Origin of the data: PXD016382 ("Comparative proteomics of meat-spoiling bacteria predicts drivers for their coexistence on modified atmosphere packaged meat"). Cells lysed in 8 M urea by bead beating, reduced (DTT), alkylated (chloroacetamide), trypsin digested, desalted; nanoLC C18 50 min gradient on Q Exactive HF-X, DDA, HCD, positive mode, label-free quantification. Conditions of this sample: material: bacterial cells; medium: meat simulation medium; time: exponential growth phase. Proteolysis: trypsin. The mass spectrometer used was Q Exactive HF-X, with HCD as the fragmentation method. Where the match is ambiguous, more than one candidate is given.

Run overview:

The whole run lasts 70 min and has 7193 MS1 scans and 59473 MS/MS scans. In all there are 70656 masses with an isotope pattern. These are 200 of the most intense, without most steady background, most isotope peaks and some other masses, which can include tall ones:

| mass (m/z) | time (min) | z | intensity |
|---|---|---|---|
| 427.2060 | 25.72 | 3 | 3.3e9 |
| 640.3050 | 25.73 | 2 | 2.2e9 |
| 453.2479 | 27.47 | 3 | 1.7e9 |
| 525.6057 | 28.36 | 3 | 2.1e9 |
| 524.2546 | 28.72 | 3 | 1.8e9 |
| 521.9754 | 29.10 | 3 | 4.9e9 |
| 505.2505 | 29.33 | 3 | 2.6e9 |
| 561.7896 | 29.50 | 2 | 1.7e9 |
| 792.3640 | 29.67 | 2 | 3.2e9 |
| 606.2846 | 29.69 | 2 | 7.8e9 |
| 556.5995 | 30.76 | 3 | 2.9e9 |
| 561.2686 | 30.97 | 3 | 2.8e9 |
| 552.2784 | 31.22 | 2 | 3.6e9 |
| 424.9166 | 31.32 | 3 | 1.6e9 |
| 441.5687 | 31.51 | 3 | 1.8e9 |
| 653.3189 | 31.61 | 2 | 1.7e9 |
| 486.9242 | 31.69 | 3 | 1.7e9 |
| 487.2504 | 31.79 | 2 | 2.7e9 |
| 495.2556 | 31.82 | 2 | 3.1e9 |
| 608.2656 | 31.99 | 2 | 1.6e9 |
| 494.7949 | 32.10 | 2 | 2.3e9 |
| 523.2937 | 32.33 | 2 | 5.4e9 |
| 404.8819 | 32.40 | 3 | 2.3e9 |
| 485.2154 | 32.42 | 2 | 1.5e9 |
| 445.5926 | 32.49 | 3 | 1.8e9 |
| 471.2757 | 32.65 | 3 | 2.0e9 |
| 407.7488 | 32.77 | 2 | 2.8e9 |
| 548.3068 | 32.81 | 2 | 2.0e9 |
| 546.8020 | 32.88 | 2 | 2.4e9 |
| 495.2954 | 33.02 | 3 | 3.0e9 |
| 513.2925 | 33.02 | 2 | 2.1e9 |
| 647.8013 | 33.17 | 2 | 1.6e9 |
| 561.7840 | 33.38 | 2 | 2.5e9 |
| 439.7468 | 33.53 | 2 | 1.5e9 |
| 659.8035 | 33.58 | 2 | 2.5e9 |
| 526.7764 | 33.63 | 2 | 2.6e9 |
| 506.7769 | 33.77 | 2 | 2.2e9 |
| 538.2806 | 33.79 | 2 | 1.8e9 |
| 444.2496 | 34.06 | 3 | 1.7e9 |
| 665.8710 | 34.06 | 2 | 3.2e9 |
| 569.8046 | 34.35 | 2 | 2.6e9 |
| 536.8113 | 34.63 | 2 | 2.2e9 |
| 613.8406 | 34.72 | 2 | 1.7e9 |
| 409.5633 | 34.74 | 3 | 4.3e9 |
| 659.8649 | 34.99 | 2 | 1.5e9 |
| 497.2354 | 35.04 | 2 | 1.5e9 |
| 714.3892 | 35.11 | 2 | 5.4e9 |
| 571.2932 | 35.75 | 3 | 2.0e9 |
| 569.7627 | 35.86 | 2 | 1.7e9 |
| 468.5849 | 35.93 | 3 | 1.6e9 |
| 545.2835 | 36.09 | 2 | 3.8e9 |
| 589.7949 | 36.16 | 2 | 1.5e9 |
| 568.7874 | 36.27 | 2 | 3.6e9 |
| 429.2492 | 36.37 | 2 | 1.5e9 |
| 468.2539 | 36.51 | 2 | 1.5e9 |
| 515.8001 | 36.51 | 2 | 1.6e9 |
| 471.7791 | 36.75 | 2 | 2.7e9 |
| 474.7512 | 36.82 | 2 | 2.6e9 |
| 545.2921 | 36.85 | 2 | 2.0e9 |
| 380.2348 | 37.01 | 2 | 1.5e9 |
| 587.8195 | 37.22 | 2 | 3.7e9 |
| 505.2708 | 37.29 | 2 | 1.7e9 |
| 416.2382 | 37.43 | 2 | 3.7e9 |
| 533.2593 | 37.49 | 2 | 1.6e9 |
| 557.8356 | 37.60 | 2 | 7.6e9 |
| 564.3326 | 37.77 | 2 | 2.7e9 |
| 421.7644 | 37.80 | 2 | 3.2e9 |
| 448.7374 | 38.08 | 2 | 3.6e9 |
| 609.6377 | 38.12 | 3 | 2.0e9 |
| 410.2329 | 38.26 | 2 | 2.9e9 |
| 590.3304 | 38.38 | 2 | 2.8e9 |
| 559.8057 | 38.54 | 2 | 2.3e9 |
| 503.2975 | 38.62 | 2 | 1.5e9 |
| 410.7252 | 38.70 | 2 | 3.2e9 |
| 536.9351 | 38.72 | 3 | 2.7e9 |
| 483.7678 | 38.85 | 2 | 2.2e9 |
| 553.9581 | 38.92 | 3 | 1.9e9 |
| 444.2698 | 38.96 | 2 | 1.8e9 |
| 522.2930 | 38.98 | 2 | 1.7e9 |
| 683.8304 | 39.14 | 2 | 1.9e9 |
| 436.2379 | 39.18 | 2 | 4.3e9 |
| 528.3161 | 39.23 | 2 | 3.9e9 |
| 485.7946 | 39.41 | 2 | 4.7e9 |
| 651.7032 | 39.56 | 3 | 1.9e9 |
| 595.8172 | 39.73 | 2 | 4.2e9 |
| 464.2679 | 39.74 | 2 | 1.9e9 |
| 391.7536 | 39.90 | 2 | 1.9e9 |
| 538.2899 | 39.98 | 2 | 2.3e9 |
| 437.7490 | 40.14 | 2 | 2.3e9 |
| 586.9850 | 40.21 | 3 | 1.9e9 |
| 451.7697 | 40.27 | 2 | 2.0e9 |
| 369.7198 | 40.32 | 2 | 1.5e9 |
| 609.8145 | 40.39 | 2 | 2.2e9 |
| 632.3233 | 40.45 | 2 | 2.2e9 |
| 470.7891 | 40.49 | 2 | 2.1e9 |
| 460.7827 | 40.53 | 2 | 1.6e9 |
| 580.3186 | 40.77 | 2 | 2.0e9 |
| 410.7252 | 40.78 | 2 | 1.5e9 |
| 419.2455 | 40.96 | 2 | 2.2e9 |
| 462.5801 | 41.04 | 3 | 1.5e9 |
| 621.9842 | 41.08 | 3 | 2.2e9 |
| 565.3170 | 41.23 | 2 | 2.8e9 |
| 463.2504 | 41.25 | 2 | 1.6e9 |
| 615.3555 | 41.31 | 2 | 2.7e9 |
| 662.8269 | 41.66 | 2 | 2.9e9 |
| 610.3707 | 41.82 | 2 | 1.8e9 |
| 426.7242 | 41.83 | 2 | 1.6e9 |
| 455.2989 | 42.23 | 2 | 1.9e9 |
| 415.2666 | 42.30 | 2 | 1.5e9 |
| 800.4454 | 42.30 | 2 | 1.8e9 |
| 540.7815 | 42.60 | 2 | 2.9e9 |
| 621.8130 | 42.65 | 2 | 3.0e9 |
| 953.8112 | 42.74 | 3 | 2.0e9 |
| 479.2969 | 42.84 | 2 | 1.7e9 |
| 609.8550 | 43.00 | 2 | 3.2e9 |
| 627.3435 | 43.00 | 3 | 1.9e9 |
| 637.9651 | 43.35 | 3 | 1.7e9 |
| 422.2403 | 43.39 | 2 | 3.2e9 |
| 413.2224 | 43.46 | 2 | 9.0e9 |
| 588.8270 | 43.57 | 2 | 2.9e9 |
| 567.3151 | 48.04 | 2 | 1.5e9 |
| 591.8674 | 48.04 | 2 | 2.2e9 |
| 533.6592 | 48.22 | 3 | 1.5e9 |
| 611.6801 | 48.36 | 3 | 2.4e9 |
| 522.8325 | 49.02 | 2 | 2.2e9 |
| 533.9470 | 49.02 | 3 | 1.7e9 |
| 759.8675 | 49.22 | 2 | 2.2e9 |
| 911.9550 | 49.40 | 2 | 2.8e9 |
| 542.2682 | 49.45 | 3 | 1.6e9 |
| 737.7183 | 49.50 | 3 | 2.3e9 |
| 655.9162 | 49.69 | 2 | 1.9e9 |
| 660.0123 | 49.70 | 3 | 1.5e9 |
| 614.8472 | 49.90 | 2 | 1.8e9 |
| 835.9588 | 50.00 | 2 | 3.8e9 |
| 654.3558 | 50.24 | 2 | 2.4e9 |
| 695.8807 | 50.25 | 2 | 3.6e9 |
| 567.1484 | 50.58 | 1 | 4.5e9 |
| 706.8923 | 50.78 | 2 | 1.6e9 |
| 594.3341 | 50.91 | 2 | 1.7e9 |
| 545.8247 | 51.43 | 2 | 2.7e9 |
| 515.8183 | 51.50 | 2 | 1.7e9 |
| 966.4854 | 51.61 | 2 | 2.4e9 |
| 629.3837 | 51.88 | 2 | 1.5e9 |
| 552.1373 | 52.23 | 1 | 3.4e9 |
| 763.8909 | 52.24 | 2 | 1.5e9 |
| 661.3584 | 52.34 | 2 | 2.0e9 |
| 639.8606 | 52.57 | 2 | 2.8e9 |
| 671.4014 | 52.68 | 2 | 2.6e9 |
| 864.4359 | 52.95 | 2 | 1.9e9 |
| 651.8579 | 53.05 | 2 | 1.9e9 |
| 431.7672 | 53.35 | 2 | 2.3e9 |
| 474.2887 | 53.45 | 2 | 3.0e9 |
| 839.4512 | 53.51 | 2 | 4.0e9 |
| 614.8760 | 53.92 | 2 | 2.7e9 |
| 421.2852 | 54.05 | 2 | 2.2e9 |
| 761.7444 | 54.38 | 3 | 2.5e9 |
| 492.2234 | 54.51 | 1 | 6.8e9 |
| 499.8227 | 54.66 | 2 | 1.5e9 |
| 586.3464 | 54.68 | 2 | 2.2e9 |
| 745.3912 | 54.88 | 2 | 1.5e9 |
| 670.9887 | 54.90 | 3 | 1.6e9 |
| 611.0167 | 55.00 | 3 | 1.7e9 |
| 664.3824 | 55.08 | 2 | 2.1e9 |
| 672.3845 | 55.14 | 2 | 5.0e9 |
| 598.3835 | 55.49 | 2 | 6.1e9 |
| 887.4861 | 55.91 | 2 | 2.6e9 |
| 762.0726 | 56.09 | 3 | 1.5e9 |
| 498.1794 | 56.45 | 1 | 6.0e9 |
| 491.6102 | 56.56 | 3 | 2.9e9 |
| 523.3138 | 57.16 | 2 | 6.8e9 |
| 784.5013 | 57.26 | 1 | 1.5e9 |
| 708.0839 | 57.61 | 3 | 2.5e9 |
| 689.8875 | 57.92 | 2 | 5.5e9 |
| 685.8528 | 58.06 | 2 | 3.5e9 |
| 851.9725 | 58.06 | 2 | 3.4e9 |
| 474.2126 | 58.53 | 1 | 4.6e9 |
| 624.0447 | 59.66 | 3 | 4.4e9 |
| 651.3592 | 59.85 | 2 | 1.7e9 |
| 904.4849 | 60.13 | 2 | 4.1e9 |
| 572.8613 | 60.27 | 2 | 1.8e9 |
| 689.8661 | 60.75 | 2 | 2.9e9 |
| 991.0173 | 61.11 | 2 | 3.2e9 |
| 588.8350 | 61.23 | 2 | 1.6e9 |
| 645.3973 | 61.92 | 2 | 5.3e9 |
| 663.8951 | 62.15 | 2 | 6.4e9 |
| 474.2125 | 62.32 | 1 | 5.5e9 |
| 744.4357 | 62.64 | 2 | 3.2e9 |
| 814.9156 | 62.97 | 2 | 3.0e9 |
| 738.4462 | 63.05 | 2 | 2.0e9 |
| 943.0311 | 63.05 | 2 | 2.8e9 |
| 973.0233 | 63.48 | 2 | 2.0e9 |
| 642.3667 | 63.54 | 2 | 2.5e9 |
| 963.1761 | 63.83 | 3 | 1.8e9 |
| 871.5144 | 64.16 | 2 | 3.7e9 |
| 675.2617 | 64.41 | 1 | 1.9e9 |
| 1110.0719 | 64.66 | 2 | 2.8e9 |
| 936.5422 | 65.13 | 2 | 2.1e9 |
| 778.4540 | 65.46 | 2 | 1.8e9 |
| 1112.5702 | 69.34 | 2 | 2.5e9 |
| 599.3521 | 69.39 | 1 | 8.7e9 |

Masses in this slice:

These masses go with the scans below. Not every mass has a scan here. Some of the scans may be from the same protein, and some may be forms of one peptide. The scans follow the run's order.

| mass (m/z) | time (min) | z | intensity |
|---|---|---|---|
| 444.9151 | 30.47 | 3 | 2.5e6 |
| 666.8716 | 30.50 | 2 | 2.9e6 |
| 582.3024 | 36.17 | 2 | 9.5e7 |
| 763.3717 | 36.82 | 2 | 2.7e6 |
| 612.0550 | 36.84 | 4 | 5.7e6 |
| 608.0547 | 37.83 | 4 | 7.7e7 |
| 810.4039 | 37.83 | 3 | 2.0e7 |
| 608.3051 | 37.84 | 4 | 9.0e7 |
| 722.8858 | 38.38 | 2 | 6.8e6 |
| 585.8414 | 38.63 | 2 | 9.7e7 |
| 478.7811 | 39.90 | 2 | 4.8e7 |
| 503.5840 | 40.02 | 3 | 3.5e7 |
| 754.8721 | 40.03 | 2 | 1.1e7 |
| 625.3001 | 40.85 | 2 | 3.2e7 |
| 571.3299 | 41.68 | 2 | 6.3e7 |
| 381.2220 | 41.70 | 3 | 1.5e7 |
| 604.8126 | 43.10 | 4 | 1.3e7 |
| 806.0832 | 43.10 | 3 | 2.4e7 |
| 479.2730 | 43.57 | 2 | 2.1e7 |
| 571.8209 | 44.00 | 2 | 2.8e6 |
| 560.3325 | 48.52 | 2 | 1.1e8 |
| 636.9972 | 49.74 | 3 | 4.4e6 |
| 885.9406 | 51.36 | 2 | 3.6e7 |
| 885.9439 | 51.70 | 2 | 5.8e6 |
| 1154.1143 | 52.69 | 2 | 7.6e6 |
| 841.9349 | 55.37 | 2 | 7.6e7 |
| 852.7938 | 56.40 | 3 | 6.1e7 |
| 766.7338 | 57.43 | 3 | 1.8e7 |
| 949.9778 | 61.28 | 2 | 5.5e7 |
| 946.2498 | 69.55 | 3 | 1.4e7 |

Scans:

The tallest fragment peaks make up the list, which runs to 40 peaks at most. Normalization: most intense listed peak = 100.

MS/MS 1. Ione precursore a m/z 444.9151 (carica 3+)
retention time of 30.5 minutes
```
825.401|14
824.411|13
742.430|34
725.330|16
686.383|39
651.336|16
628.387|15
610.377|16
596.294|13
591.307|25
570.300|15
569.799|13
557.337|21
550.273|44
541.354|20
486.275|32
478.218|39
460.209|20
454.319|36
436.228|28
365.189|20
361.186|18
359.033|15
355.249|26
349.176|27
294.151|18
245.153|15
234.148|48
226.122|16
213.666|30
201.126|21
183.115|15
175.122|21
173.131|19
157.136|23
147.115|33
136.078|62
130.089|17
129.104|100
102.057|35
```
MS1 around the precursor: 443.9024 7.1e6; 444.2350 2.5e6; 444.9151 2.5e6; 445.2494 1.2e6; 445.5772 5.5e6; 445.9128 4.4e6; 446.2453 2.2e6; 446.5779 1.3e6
Peptide candidates: {"VRVVSSNLEDSK": 0.99}
Protein: Bifunctional protein GlmU (glmU, A0AAW8R9D3)
Matched peaks:
- y1-H2O, 129.104
- y2, 234.148
- y4, 478.218
- b4, 454.319
- imm E, 102.057
- b7, 742.430
- y1, 147.115
- y3, 349.176
- b3, 355.249
- y5, 591.307
- b5, 541.354
- y4-H2O, 460.209
- y1-NH3, 130.089
- b6-H2O, 610.377
- b6, 628.387
Further peaks fit a co-eluting peptide: KVTVEEVNAAM[+15.9949]K [z=3] - y2 294.151, y3 365.189, y4 436.228, y5 550.273, b5 557.337, b6 686.383

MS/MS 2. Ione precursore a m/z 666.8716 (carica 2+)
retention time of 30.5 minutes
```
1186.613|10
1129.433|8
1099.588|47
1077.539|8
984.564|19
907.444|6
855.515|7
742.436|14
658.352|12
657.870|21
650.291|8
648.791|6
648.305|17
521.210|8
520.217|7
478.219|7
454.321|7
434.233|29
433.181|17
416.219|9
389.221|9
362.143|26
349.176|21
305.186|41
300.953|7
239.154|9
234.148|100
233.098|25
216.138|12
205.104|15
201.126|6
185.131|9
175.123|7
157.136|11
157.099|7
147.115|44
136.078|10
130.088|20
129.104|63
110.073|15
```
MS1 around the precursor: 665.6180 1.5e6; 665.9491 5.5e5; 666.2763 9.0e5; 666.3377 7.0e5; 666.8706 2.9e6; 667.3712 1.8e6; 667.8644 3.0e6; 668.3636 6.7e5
Same neutral mass as scan 1, at another charge and at about the same time. The peaks in common include scan 1's b4, b7, y1, y2, y3 and y4.
Peptide candidates: {"VRVVSSNLEDSK": 0.99}
Protein: Bifunctional protein GlmU (glmU, A0AAW8R9D3)
Matched peaks:
- y2, 234.148
- y1-H2O, 129.104
- b10, 1099.588
- y1, 147.115
- p-H2O++, 657.870
- y3, 349.176
- y1-NH3, 130.088
- b9, 984.564
- b7, 742.436
- y2-H2O, 216.138
- p-NH3++, 658.352
- b11, 1186.613
- b2-NH3, 239.154
- y4, 478.219
- b4, 454.321
- b8, 855.515

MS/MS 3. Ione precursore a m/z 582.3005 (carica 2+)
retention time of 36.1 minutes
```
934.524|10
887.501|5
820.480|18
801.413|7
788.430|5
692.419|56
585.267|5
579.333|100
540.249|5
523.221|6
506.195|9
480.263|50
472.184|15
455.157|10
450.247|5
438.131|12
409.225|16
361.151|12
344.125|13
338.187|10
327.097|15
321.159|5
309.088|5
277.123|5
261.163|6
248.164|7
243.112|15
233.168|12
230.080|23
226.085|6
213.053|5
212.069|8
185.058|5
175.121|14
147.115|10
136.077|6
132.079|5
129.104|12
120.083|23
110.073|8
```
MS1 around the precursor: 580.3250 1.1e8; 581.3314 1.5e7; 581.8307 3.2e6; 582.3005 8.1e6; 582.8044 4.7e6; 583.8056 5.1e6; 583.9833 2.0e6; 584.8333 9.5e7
Peptide candidates: {"DNNQIVAAYR": 0.99}
Protein: Bifunctional protein GlmU (glmU, A0AAW8R9D3)
Matched peaks:
- y5, 579.333
- y6, 692.419
- y4, 480.263
- b2, 230.080
- y7, 820.480
- y3, 409.225
- int(NQ), 243.112
- b4, 472.184
- b3-NH3, 327.097
- y1, 175.121
- b3, 344.125
- b4-NH3, 455.157
- y2, 338.187
- y8, 934.524
- b2-H2O, 212.069
- imm Y, 136.077
- y2-NH3, 321.159
- b2-NH3, 213.053
- b5, 585.267

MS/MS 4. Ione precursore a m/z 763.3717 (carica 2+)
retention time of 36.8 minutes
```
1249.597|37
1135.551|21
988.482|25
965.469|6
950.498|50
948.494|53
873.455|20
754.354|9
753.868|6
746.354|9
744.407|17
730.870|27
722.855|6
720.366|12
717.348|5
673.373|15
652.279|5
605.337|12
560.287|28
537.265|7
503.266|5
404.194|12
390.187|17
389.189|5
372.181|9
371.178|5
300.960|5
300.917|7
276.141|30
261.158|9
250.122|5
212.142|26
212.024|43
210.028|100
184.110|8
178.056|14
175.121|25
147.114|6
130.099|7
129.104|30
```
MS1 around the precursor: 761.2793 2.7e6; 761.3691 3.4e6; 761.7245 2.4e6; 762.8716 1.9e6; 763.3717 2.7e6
Peptide candidates: {"M[+15.9949]KNFDEALGVNDR as its M+1 isotope": 0.99}
Protein: Bifunctional protein GlmU (glmU, A0AAW8R9D3)
Matched peaks:
- y11, 1249.597
- b2, 276.141
- y5, 560.287
- p-CH4SO++, 730.870
- b2-CH4SO, 212.142
- y1, 175.121
- y9, 988.482
- y10, 1135.551
- y8, 873.455
- b3, 390.187
- y7, 744.407
- y6, 673.373
- y3, 404.194
- p-NH3++, 754.354
- p-H2O++, 753.868
- y4, 503.266
- b5, 652.279

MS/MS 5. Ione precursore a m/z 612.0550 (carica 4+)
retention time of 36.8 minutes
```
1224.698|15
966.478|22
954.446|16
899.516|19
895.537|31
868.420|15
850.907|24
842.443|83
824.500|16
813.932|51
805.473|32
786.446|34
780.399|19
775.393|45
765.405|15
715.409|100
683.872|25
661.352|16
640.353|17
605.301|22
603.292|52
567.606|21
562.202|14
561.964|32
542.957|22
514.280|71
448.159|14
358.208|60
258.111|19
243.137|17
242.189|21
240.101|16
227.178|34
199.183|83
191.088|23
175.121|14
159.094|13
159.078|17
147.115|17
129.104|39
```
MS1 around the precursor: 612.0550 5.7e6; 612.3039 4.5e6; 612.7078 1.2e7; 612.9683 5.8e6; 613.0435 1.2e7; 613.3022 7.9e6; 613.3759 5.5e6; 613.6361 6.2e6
Peptide candidates: {"M[+15.9949]ANDSNIGPYSHLRPNSTIGER": 0.90}
Protein: Bifunctional protein GlmU (glmU, A0AAW8R9D3)
Matched peaks:
- y15++, 842.443
- y14++, 813.932
- y15+++, 561.964
- y12++, 683.872
- a2, 191.088
- y14+++, 542.957
- y11++, 640.353
- y13++, 765.405
- y1, 175.121
- b4, 448.159

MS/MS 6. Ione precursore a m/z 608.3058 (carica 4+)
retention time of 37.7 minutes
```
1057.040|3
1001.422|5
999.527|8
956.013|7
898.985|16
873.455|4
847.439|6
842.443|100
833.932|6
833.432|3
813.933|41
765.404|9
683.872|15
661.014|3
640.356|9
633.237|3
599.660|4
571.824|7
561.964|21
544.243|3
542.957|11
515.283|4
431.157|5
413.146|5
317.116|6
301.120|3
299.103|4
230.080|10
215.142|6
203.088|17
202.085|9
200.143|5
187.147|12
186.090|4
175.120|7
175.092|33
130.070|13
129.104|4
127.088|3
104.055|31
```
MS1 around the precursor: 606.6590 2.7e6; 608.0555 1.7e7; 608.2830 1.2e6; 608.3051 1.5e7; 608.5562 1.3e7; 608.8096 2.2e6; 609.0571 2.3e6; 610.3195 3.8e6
Peptide candidates: {"MANDSNIGPYSHLRPNSTIGER as its M+1 isotope": 0.99}
Protein: Bifunctional protein GlmU (glmU, A0AAW8R9D3)
Matched peaks:
- y15++, 842.443
- y14++, 813.933
- a2, 175.092
- imm M, 104.055
- y15+++, 561.964
- b2, 203.088
- y16++, 898.985
- y12++, 683.872
- int(TI-CO), 187.147
- y14+++, 542.957
- int(ND), 230.080
- int(SN), 202.085
- y11++, 640.356
- y13++, 765.404
- y18++, 999.527
- y1, 175.120
- y17++, 956.013
- y10++, 571.824
- y15-NH3++, 833.932
- int(TI), 215.142
- int(NDS), 317.116
- int(NDSN), 431.157
- y8, 873.455
- y9++, 515.283
- int(NDS-H2O), 299.103
- y16+++, 599.660
- int(AN), 186.090
- y19++, 1057.040
- int(AND), 301.120
- y15-H2O++, 833.432
- b6, 633.237

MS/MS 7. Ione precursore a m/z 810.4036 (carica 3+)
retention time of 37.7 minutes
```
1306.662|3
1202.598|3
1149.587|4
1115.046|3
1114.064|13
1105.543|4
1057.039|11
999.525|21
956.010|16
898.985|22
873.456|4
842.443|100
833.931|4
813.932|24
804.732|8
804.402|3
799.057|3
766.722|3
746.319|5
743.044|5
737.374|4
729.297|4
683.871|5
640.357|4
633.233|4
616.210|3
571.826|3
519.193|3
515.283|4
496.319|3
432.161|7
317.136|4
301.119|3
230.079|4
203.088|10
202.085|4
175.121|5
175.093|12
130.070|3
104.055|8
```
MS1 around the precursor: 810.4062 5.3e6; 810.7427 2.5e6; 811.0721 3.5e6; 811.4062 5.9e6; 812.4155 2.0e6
Against scan 5, the neutral mass is about 16.00 Da lighter. The peaks in common include scan 5's y1, y11++, y12++, y14++ and y15++. Shifted by that mass: that scan's b4 to 432.161.
Peptide candidates: {"MANDSNIGPYSHLRPNSTIGER": 0.99}
Protein: Bifunctional protein GlmU (glmU, A0AAW8R9D3)
Matched peaks:
- y15++, 842.443
- y14++, 813.932
- y16++, 898.985
- y18++, 999.525
- y17++, 956.010
- y20++, 1114.064
- a2, 175.093
- y19++, 1057.039
- b2, 203.088
- p-NH3+++, 804.732
- imm M, 104.055
- b4, 432.161
- y1, 175.121
- b7, 746.319
- y12++, 683.871
- y20+++, 743.044
- y20-NH3++, 1105.543
- b3, 317.136
- y11++, 640.357
- b6, 633.233
- b7-NH3, 729.297
- y21++, 1149.587
- int(SN), 202.085
- y15-NH3++, 833.931
- int(ND), 230.079
- y8, 873.456
- y9++, 515.283
- b6-NH3, 616.210
- int(AND), 301.119
- y10++, 571.826
- y21+++, 766.722
- b5, 519.193
- p-H2O+++, 804.402

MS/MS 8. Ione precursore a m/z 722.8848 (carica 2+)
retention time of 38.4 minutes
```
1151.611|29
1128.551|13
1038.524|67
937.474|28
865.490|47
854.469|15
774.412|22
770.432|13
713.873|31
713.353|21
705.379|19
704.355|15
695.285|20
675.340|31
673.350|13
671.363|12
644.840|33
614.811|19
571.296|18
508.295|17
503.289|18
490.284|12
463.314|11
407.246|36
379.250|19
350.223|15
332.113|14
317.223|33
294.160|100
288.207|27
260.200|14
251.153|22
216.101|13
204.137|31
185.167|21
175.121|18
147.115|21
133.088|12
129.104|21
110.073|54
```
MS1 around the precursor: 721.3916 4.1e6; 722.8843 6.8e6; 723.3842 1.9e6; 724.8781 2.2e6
Peptide candidates: {"VGHLTYVGDADLGK": 0.99}
Protein: Bifunctional protein GlmU (glmU, A0AAW8R9D3)
Matched peaks:
- b3, 294.160
- y10, 1038.524
- imm H, 110.073
- b4, 407.246
- y3, 317.223
- y12++, 644.840
- y2, 204.137
- y7, 675.340
- p-H2O++, 713.873
- y11, 1151.611
- y9, 937.474
- int(HL), 251.153
- y8, 774.412
- y1, 147.115
- a2, 129.104
- a4, 379.250
- y5, 503.289
- b5, 508.295
- y13++, 673.350
- b11, 1128.551
- b7, 770.432
- b6, 671.363
- b5-H2O, 490.284

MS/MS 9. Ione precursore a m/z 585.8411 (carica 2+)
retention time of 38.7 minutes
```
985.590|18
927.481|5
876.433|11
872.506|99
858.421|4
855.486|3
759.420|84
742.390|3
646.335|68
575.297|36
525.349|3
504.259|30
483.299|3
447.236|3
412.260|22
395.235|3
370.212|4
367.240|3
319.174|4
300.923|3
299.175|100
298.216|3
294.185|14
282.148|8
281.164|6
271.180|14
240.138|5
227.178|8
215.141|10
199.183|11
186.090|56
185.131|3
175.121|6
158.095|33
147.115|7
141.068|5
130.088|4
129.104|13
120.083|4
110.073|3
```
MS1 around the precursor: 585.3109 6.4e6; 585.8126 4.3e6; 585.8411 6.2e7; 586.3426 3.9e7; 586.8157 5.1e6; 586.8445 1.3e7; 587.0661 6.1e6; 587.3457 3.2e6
Peptide candidates: {"NAIILAAGQGSR": 0.99}
Protein: Bifunctional protein GlmU (glmU, A0AAW8R9D3)
Matched peaks:
- b3, 299.175
- y9, 872.506
- y8, 759.420
- y7, 646.335
- b2, 186.090
- y6, 575.297
- a2, 158.095
- y5, 504.259
- b4, 412.260
- y10, 985.590
- a3, 271.180
- int(II-CO), 199.183
- int(II), 227.178
- b3-NH3, 282.148
- b3-H2O, 281.164
- y1, 175.121
- y3, 319.174
- y8-NH3, 742.390
- b4-NH3, 395.235
- y4, 447.236
- int(AII), 298.216
- b5, 525.349
- int(AI), 185.131
- y9-NH3, 855.486

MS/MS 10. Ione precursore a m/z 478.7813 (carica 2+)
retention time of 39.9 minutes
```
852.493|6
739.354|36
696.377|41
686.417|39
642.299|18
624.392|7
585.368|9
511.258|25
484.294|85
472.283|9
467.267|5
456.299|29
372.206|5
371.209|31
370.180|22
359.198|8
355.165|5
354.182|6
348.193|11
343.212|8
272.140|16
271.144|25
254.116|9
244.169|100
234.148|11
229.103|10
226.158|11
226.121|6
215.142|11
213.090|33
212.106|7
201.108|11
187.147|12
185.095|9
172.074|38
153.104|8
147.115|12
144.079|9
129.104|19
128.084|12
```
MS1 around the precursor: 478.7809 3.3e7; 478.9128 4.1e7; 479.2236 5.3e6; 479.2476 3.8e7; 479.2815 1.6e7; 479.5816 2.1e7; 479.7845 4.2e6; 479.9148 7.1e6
Peptide candidates: {"NGVTLIDPK": 0.65, "NGVTLLDPK": 0.30}
Protein: Bifunctional protein GlmU (glmU, A0AAW8R9D3)
Matched peaks, assuming the first:
- y2, 244.169
- y6, 686.417
- b2, 172.074
- b3, 271.144
- y1-H2O, 129.104
- y1, 147.115
- y2-H2O, 226.158
- a2, 144.079
- y5, 585.368
- y4, 472.283
- b3-NH3, 254.116
- y3, 359.198
- b4-H2O, 354.182
- b4-NH3, 355.165
- b5-H2O, 467.267
Further peaks fit a co-eluting peptide: RDVLPDPMYNSK [z=3] - y2 234.148, b2 272.140, y3 348.193, b3 371.209, b4 484.294, y4 511.258, y5 642.299, b6 696.377, y6 739.354

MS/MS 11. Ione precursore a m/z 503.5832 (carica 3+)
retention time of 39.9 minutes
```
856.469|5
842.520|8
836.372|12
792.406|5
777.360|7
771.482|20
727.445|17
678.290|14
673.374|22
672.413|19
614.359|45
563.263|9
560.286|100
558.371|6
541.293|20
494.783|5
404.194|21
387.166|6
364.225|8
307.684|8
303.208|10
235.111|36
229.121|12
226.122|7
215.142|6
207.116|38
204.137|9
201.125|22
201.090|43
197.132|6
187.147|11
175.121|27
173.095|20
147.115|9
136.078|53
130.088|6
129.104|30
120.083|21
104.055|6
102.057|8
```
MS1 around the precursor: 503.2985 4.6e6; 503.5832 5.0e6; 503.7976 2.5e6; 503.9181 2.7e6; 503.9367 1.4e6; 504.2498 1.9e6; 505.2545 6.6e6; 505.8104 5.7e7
Peptide candidates: {"MKNFDEALGVNDR": 0.90}
Protein: Bifunctional protein GlmU (glmU, A0AAW8R9D3)
Matched peaks:
- y5, 560.286
- y1, 175.121
- y6, 673.374
- y3, 404.194
- imm F, 120.083
- b7, 836.372
- imm E, 102.057
- imm M, 104.055
- y3-NH3, 387.166
Further peaks fit a co-eluting peptide: YAVNAAIVGK [z=2] - y1 147.115, y2 204.137, b2 235.111, y3 303.208, y6 558.371, y7 672.413, y8 771.482, y9 842.520

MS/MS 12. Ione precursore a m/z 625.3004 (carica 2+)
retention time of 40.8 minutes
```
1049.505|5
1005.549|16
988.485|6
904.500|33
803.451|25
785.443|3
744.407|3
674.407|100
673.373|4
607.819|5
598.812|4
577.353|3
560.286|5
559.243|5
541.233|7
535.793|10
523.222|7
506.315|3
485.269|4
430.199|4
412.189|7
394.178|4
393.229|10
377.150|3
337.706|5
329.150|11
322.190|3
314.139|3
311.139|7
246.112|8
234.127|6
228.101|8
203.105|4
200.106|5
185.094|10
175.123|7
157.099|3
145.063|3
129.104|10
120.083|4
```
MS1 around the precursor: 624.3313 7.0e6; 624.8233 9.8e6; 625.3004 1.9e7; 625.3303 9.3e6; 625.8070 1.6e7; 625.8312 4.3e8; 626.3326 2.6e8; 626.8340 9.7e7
Compared with scan 11, the neutral mass is about 259.14 Da lighter. Recurring here: scan 11's y1, y5 and y6.
Peptide candidates: {"NFDEALGVNDR": 0.90}
Protein: Bifunctional protein GlmU (glmU, A0AAW8R9D3)
Matched peaks:
- y1, 175.123
- a2, 234.127
- y9, 988.485
- y5, 560.286
- y6, 673.373
- imm F, 120.083
- b3, 377.150
- y7, 744.407
Further peaks fit a co-eluting peptide: SGTTTEPAIAFR [z=2] - b2 145.063, b3 246.112, y2 322.190, y3 393.229, y4 506.315, y5 577.353, y6 674.407, y7 803.451, y8 904.500, y9 1005.549

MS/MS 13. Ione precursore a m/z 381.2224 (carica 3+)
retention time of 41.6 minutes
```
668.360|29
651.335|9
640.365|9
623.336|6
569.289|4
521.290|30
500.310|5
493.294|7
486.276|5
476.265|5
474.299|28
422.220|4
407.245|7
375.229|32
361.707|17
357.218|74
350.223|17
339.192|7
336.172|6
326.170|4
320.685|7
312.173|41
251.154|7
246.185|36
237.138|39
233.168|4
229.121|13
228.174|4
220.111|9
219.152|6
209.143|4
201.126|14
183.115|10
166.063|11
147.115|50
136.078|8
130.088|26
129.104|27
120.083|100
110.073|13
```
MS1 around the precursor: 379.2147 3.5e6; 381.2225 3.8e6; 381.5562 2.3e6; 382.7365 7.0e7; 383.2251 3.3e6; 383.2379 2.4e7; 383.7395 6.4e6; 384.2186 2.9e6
Peptide candidates: {"VHLGNFVEVK": 0.98}
Protein: Bifunctional protein GlmU (glmU, A0AAW8R9D3)
Matched peaks:
- imm F, 120.083
- y3-H2O, 357.218
- y1, 147.115
- b2, 237.138
- y2, 246.185
- y3, 375.229
- b5, 521.290
- b6, 668.360
- y4, 474.299
- y1-H2O, 129.104
- y1-NH3, 130.088
- b3, 350.223
- int(VE-CO), 201.126
- int(VE), 229.121
- imm H, 110.073
- a6, 640.365
- b6-NH3, 651.335
- b4, 407.245
- int(HL), 251.154
- a5, 493.294
- int(HLGN), 422.220
- y2-H2O, 228.174
- a2, 209.143
- b6-NH3++, 326.170

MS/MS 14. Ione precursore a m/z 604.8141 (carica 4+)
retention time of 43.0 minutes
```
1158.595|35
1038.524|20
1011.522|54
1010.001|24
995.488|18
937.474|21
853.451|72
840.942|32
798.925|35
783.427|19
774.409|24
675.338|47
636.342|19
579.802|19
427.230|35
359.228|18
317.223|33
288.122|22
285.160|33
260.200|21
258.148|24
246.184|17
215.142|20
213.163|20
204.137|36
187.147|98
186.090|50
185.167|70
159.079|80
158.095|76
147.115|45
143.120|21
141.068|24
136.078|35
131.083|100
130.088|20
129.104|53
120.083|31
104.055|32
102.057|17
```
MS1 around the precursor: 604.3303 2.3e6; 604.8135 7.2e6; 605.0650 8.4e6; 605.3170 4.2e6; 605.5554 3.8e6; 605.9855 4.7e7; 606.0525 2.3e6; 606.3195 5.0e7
Compared with scan 8, the neutral mass is about 971.47 Da heavier. Shared peaks include scan 8's y1, y2, y3, y7, y8, y9 and y10.
Peptide candidates: {"NAVIDEDSKVGHLTYVGDADLGK": 0.90}
Protein: Bifunctional protein GlmU (glmU, A0AAW8R9D3)
Matched peaks:
- a2, 158.095
- y1-H2O, 129.104
- b2, 186.090
- y7, 675.338
- y1, 147.115
- y2, 204.137
- imm Y, 136.078
- y3, 317.223
- b3, 285.160
- y19++, 1010.001
- y8, 774.409
- y9, 937.474
- y10, 1038.524
- y1-NH3, 130.088
- imm E, 102.057

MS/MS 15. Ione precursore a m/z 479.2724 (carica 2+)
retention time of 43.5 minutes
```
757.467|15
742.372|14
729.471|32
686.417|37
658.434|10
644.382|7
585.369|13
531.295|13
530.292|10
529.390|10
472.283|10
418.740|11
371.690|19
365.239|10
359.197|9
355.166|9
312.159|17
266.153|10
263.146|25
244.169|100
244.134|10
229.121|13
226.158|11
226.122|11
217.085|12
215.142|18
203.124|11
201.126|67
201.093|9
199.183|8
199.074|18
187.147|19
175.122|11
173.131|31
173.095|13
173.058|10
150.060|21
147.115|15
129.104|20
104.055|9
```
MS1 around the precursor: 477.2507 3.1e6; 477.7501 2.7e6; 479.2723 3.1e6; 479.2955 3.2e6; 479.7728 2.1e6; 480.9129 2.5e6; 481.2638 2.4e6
Peptide candidates: {"N[+0.9840]GVTLIDPK": 0.70, "N[+0.9840]GVTLLDPK": 0.30}
Protein: Bifunctional protein GlmU (glmU, A0AAW8R9D3)
Matched peaks, assuming the first:
- y2, 244.169
- y6, 686.417
- y1-H2O, 129.104
- y1, 147.115
- y5, 585.369
- y2-H2O, 226.158
- a3, 244.134
- b2, 173.058
- y4, 472.283
- y3, 359.197
- b4-H2O, 355.166

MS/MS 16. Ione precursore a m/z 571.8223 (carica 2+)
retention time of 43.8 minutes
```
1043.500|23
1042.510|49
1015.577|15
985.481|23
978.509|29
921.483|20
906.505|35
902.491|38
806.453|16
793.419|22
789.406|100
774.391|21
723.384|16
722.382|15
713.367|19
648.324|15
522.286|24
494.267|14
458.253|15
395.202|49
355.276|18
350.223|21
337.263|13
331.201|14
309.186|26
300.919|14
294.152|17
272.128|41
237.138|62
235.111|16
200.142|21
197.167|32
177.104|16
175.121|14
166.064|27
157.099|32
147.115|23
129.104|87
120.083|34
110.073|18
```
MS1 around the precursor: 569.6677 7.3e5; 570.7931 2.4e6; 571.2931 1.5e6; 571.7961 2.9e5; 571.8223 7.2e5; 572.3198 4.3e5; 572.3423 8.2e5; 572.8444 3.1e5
Against scan 13, the neutral mass is about 0.98 Da heavier. Recurring here: scan 13's b2, b3 and y1.
Peptide candidates: {"VHLGN[+0.9840]FVEVK": 0.60}
Protein: Bifunctional protein GlmU (glmU, A0AAW8R9D3), if the peptide is right
Matched peaks:
- y1-H2O, 129.104
- b2, 237.138
- y8, 906.505
- imm F, 120.083
- b9-H2O, 978.509
- y9++, 522.286
- y1, 147.115
- y7, 793.419
- b3, 350.223
- imm H, 110.073

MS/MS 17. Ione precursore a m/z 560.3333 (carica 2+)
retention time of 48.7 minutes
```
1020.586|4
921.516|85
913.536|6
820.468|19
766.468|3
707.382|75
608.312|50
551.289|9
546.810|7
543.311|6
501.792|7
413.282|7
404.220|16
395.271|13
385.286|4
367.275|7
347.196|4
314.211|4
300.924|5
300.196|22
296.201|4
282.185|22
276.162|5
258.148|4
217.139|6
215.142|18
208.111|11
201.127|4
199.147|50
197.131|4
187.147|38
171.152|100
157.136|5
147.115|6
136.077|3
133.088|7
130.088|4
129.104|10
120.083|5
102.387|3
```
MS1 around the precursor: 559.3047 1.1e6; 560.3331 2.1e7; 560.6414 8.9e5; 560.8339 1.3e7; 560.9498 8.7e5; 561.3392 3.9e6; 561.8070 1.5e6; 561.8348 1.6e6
Peptide candidates: {"VVTIVGFGAEK": 0.99}
Protein: Bifunctional protein GlmU (glmU, A0AAW8R9D3)
Matched peaks:
- a2, 171.152
- y9, 921.516
- y7, 707.382
- y6, 608.312
- b2, 199.147
- int(TI-CO), 187.147
- b3-H2O, 282.185
- b3, 300.196
- y8, 820.468
- int(TI), 215.142
- y4, 404.220
- b4-H2O, 395.271
- y1-H2O, 129.104
- y5, 551.289
- y10-H2O++, 501.792
- b4, 413.282
- y1, 147.115
- y2, 276.162
- imm F, 120.083
- y10, 1020.586
- int(VT), 201.127
- y3, 347.196
- y1-NH3, 130.088
- int(VTI), 314.211
- y2-H2O, 258.148
- int(VTI-H2O), 296.201
- int(TI-H2O), 197.131
- a4, 385.286

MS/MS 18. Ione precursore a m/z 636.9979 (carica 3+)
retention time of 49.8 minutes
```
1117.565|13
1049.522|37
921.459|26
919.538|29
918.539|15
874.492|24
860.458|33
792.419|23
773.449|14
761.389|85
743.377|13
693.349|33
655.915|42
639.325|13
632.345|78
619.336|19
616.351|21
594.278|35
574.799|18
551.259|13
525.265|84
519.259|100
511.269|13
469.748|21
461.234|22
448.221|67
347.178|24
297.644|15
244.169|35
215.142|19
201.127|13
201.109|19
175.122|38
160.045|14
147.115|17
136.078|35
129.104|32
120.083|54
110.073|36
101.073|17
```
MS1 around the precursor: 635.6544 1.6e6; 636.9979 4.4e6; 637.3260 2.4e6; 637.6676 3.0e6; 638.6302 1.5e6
Peptide candidates: {"PMVEHVVEQVELAGTDR": 0.99}
Protein: Bifunctional protein GlmU (glmU, A0AAW8R9D3)
Matched peaks:
- y5, 519.259
- y7, 761.389
- b9++, 525.265
- y6, 632.345
- y4, 448.221
- y1, 175.122
- b9, 1049.522
- imm H, 110.073
- b5, 594.278
- y8, 860.458
- b6, 693.349
- b8, 921.459
- b6++, 347.178
- b7, 792.419
- b8++, 461.234
- a2, 201.109
- b10++, 574.799
- imm Q, 101.073
- b5++, 297.644
- y7-H2O, 743.377
- b11++, 639.325
- y10, 1117.565

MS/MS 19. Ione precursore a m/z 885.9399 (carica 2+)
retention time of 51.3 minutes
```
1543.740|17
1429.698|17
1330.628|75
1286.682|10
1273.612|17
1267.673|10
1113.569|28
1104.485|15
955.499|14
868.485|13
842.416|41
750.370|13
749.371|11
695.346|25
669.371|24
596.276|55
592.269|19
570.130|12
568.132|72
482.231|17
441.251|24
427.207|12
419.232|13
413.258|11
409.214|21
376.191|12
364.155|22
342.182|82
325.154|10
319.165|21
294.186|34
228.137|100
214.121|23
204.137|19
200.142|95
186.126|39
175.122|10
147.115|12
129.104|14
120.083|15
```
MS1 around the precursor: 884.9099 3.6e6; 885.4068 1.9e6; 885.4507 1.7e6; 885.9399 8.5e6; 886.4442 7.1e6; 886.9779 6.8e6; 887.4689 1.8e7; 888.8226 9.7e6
Peptide candidates: {"NINVGC[+57.0215]GTIFVNYDGK": 0.99}
Protein: Bifunctional protein GlmU (glmU, A0AAW8R9D3)
Matched peaks:
- b2, 228.137
- a2, 200.142
- b3, 342.182
- y12, 1330.628
- y5, 596.276
- y7, 842.416
- y2-H2O, 186.126
- y10, 1113.569
- y6, 695.346
- b4, 441.251
- int(NV), 214.121
- y3, 319.165
- y2, 204.137
- y13, 1429.698
- y11, 1273.612
- y14, 1543.740
- y4, 482.231
- imm F, 120.083
- y1-H2O, 129.104
- y8, 955.499
- int(GTIF), 419.232
- y1, 147.115
- a4, 413.258
- b3-NH3, 325.154

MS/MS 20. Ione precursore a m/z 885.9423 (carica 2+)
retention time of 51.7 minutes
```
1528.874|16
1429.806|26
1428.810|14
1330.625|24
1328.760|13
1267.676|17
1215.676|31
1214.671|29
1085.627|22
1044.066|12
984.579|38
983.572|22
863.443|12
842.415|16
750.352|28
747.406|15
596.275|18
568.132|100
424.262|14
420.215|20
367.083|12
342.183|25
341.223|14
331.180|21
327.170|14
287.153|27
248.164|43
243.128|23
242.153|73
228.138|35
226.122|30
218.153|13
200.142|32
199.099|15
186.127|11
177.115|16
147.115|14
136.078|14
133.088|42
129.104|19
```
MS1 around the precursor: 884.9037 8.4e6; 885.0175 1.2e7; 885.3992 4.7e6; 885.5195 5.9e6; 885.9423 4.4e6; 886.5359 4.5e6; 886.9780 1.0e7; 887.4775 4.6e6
The same precursor as scan 19 and at about the same time. Shared peaks include scan 19's b2, b3, y1, y5, y7 and y12.
Peptide candidates: {"NINVGC[+57.0215]GTIFVNYDGK": 0.90}
Protein: Bifunctional protein GlmU (glmU, A0AAW8R9D3)
Matched peaks:
- b2, 228.138
- a2, 200.142
- b3, 342.183
- y12, 1330.625
- y1-H2O, 129.104
- y5, 596.275
- y7, 842.415
- y1, 147.115
- imm Y, 136.078
- y2-H2O, 186.127

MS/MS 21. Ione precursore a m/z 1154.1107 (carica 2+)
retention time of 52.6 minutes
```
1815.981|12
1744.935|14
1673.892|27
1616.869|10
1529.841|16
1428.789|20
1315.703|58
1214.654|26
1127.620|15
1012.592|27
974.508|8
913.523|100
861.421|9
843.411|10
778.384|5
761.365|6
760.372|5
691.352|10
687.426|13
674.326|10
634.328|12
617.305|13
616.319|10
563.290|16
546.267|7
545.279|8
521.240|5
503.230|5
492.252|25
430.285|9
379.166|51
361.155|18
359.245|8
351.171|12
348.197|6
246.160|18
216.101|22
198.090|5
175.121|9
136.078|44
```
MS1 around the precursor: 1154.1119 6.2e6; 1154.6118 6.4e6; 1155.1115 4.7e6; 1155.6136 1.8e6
Peptide candidates: {"NTYIAAGSTITSDVPEGSLAIAR": 0.99}
Protein: Bifunctional protein GlmU (glmU, A0AAW8R9D3)
Matched peaks:
- y9, 913.523
- y13, 1315.703
- b3, 379.166
- imm Y, 136.078
- y10, 1012.592
- y17, 1673.892
- y12, 1214.654
- b4, 492.252
- b2, 216.101
- y14, 1428.789
- b3-H2O, 361.155
- y2, 246.160
- b5, 563.290
- y15, 1529.841
- y11, 1127.620
- y18, 1744.935
- b6-NH3, 617.305
- y7, 687.426
- b6, 634.328
- y19, 1815.981
- a3, 351.171
- y16, 1616.869
- b7-NH3, 674.326
- b7, 691.352
- b6-H2O, 616.319
- y4, 430.285
- b9-H2O, 861.421
- y1, 175.121
- y3, 359.245
- b10-H2O, 974.508
- b5-H2O, 545.279
- b5-NH3, 546.267
- int(YIA), 348.197
- b2-H2O, 198.090
- b8-H2O, 760.372
- b8, 778.384

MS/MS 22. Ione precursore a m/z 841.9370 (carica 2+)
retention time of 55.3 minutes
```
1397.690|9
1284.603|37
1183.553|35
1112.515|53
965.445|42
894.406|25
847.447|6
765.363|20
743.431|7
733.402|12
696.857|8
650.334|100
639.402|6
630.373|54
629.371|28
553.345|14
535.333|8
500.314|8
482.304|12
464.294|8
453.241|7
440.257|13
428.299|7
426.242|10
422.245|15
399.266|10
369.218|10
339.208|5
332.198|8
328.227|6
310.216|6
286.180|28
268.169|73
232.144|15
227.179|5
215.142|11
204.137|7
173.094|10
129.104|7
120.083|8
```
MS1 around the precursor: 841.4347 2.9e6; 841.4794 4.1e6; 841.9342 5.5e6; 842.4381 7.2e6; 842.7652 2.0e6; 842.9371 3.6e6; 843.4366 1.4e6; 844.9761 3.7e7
Peptide candidates: {"ATILTAFAEDPTGYGR": 0.99}
Protein: Bifunctional protein GlmU (glmU, A0AAW8R9D3)
Matched peaks:
- y6, 650.334
- b3-H2O, 268.169
- y10, 1112.515
- y9, 965.445
- y12, 1284.603
- y11, 1183.553
- b3, 286.180
- y8, 894.406
- y7, 765.363
- y2, 232.144
- b6-H2O, 553.345
- b5-H2O, 482.304
- int(TI), 215.142
- b2, 173.094
- b4, 399.266
- y13, 1397.690
- b5, 500.314
- imm F, 120.083
- int(TIL-H2O), 310.216
- int(TIL), 328.227
- int(IL), 227.179

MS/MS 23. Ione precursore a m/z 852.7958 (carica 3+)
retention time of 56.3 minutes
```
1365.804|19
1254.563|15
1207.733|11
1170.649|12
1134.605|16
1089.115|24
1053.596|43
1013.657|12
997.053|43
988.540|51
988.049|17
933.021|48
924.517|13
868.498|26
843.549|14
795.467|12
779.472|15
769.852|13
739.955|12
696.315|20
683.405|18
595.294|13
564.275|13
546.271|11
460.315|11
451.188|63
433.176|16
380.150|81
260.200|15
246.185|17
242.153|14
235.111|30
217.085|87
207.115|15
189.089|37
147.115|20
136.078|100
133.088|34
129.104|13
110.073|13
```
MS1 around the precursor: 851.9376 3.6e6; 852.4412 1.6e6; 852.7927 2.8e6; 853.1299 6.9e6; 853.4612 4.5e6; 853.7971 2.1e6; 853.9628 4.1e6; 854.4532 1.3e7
Peptide candidates: {"SEYALQEEQLGTGHAVLQAASLLK": 0.90}
Protein: Bifunctional protein GlmU (glmU, A0AAW8R9D3)
Matched peaks:
- imm Y, 136.078
- b2, 217.085
- b3, 380.150
- b4, 451.188
- y19-NH3++, 988.540
- y18++, 933.021
- y19++, 997.053
- y20++, 1053.596
- a2, 189.089
- int(YA), 235.111
- y17++, 868.498
- y21++, 1089.115
- y1, 147.115
- y14, 1365.804
- y14++, 683.405
- y19-H2O++, 988.049
- b4-H2O, 433.176
- y2, 260.200
- int(YA-CO), 207.115
- y8, 843.549
- int(LQ), 242.153
- imm H, 110.073
- y1-H2O, 129.104
- b5, 564.275
- y18-NH3++, 924.517
- y22++, 1170.649
- y15++, 739.955
- y10, 1013.657
- y16-NH3++, 795.467
- y12, 1207.733
- y4, 460.315

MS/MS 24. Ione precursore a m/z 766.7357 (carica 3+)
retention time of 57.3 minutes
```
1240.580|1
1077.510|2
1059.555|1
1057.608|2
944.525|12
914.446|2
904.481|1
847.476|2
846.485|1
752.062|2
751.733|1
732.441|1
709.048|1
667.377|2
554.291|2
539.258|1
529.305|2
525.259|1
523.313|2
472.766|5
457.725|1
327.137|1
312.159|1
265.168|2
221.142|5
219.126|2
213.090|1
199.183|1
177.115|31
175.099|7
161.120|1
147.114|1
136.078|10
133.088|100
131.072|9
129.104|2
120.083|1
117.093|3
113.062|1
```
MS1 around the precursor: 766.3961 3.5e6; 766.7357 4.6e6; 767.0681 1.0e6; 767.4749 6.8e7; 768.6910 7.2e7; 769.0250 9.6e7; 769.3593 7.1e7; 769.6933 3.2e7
Peptide candidates: {"VGNKNSQGEYYLPDVIEIMK as its M+1 isotope": 0.90}
Protein: Bifunctional protein GlmU (glmU, A0AAW8R9D3)
Matched peaks:
- y8, 944.525
- imm Y, 136.078
- y8++, 472.766
- y9++, 529.305
- b9, 914.446
- a2, 129.104
- b10, 1077.510
- y9, 1057.608
- y7, 847.476
- b10++, 539.258
- b11, 1240.580
- y6, 732.441
- y1, 147.114
- b9++, 457.725

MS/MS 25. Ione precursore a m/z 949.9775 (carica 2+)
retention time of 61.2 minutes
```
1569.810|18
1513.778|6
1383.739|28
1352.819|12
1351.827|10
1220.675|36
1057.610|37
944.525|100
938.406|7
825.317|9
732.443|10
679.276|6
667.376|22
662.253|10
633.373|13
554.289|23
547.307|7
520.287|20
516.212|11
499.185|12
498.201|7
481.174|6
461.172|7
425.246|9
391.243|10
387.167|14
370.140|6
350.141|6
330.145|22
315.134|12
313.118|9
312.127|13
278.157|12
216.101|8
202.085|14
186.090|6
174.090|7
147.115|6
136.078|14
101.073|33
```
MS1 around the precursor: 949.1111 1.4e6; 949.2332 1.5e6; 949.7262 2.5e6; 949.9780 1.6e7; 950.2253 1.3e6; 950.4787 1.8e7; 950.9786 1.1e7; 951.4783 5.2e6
Peptide candidates: {"NSQGEYYLPDVIEIMK": 0.99}
Protein: Bifunctional protein GlmU (glmU, A0AAW8R9D3)
Matched peaks:
- y8, 944.525
- y9, 1057.610
- y10, 1220.675
- imm Q, 101.073
- y11, 1383.739
- int(PDVIE), 554.289
- b3, 330.145
- int(PDVIEI), 667.376
- y4, 520.287
- y13, 1569.810
- b4, 387.167
- b2, 202.085
- imm Y, 136.078
- y5, 633.373
- y2, 278.157
- b5-NH3, 499.185
- int(QGE), 315.134
- b5, 516.212
- y6, 732.443
- b6-NH3, 662.253
- y3, 391.243
- int(LPDV), 425.246
- b7-NH3, 825.317
- b3-NH3, 313.118
- int(SQ), 216.101
- a2, 174.090
- b8-NH3, 938.406
- b5-H2O, 498.201
- int(GEY), 350.141
- int(QG), 186.090
- b4-NH3, 370.140
- b6, 679.276
- y1, 147.115

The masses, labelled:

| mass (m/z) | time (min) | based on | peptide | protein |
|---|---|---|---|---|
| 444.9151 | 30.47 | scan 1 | VRVVSSNLEDSK | glmU |
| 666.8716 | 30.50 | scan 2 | VRVVSSNLEDSK | glmU |
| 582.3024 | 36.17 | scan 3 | DNNQIVAAYR | glmU |
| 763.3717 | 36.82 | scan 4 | M[+15.9949]KNFDEALGVNDR as its M+1 isotope | glmU |
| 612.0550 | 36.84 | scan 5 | M[+15.9949]ANDSNIGPYSHLRPNSTIGER | glmU |
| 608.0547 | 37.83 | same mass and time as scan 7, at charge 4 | MANDSNIGPYSHLRPNSTIGER | glmU |
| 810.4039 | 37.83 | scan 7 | MANDSNIGPYSHLRPNSTIGER | glmU |
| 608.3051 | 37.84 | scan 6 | MANDSNIGPYSHLRPNSTIGER as its M+1 isotope | glmU |
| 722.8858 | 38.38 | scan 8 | VGHLTYVGDADLGK | glmU |
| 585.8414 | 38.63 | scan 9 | NAIILAAGQGSR | glmU |
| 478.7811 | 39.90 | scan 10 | NGVTLIDPK (I or L uncertain) | glmU |
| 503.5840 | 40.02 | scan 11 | MKNFDEALGVNDR | glmU |
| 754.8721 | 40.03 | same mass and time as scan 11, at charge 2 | MKNFDEALGVNDR | glmU |
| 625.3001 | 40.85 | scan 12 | NFDEALGVNDR | glmU |
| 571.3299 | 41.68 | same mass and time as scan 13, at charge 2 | VHLGNFVEVK | glmU |
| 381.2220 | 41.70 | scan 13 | VHLGNFVEVK | glmU |
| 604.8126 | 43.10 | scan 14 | NAVIDEDSKVGHLTYVGDADLGK | glmU |
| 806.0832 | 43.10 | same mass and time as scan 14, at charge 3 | NAVIDEDSKVGHLTYVGDADLGK | glmU |
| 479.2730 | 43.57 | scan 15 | N[+0.9840]GVTLIDPK (I or L uncertain) | glmU |
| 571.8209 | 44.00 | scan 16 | VHLGN[+0.9840]FVEVK (uncertain) | glmU, if the peptide is right |
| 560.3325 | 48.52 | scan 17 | VVTIVGFGAEK | glmU |
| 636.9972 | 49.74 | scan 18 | PMVEHVVEQVELAGTDR | glmU |
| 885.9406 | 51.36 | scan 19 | NINVGC[+57.0215]GTIFVNYDGK | glmU |
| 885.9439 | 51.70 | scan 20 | NINVGC[+57.0215]GTIFVNYDGK | glmU |
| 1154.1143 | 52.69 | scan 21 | NTYIAAGSTITSDVPEGSLAIAR | glmU |
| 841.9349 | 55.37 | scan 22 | ATILTAFAEDPTGYGR | glmU |
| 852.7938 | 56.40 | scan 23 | SEYALQEEQLGTGHAVLQAASLLK | glmU |
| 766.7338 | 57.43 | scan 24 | VGNKNSQGEYYLPDVIEIMK as its M+1 isotope | glmU |
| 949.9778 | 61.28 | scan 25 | NSQGEYYLPDVIEIMK | glmU |
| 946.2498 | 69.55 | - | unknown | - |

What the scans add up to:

- Scans 1, 2, 3, 4, 5, 6, 7, 8, 9, 10, 11, 12, 13, 14, 15, 17, 18, 19, 20, 21, 22, 23, 24 and 25: 18 peptides of Bifunctional protein GlmU (glmU, A0AAW8R9D3). These scans cover residues 5-16, 32-59, 68-91, 126-141, 188-230, 251-259, 308-390 and 418-440 of its 455 residues. Scan 16 may belong here too.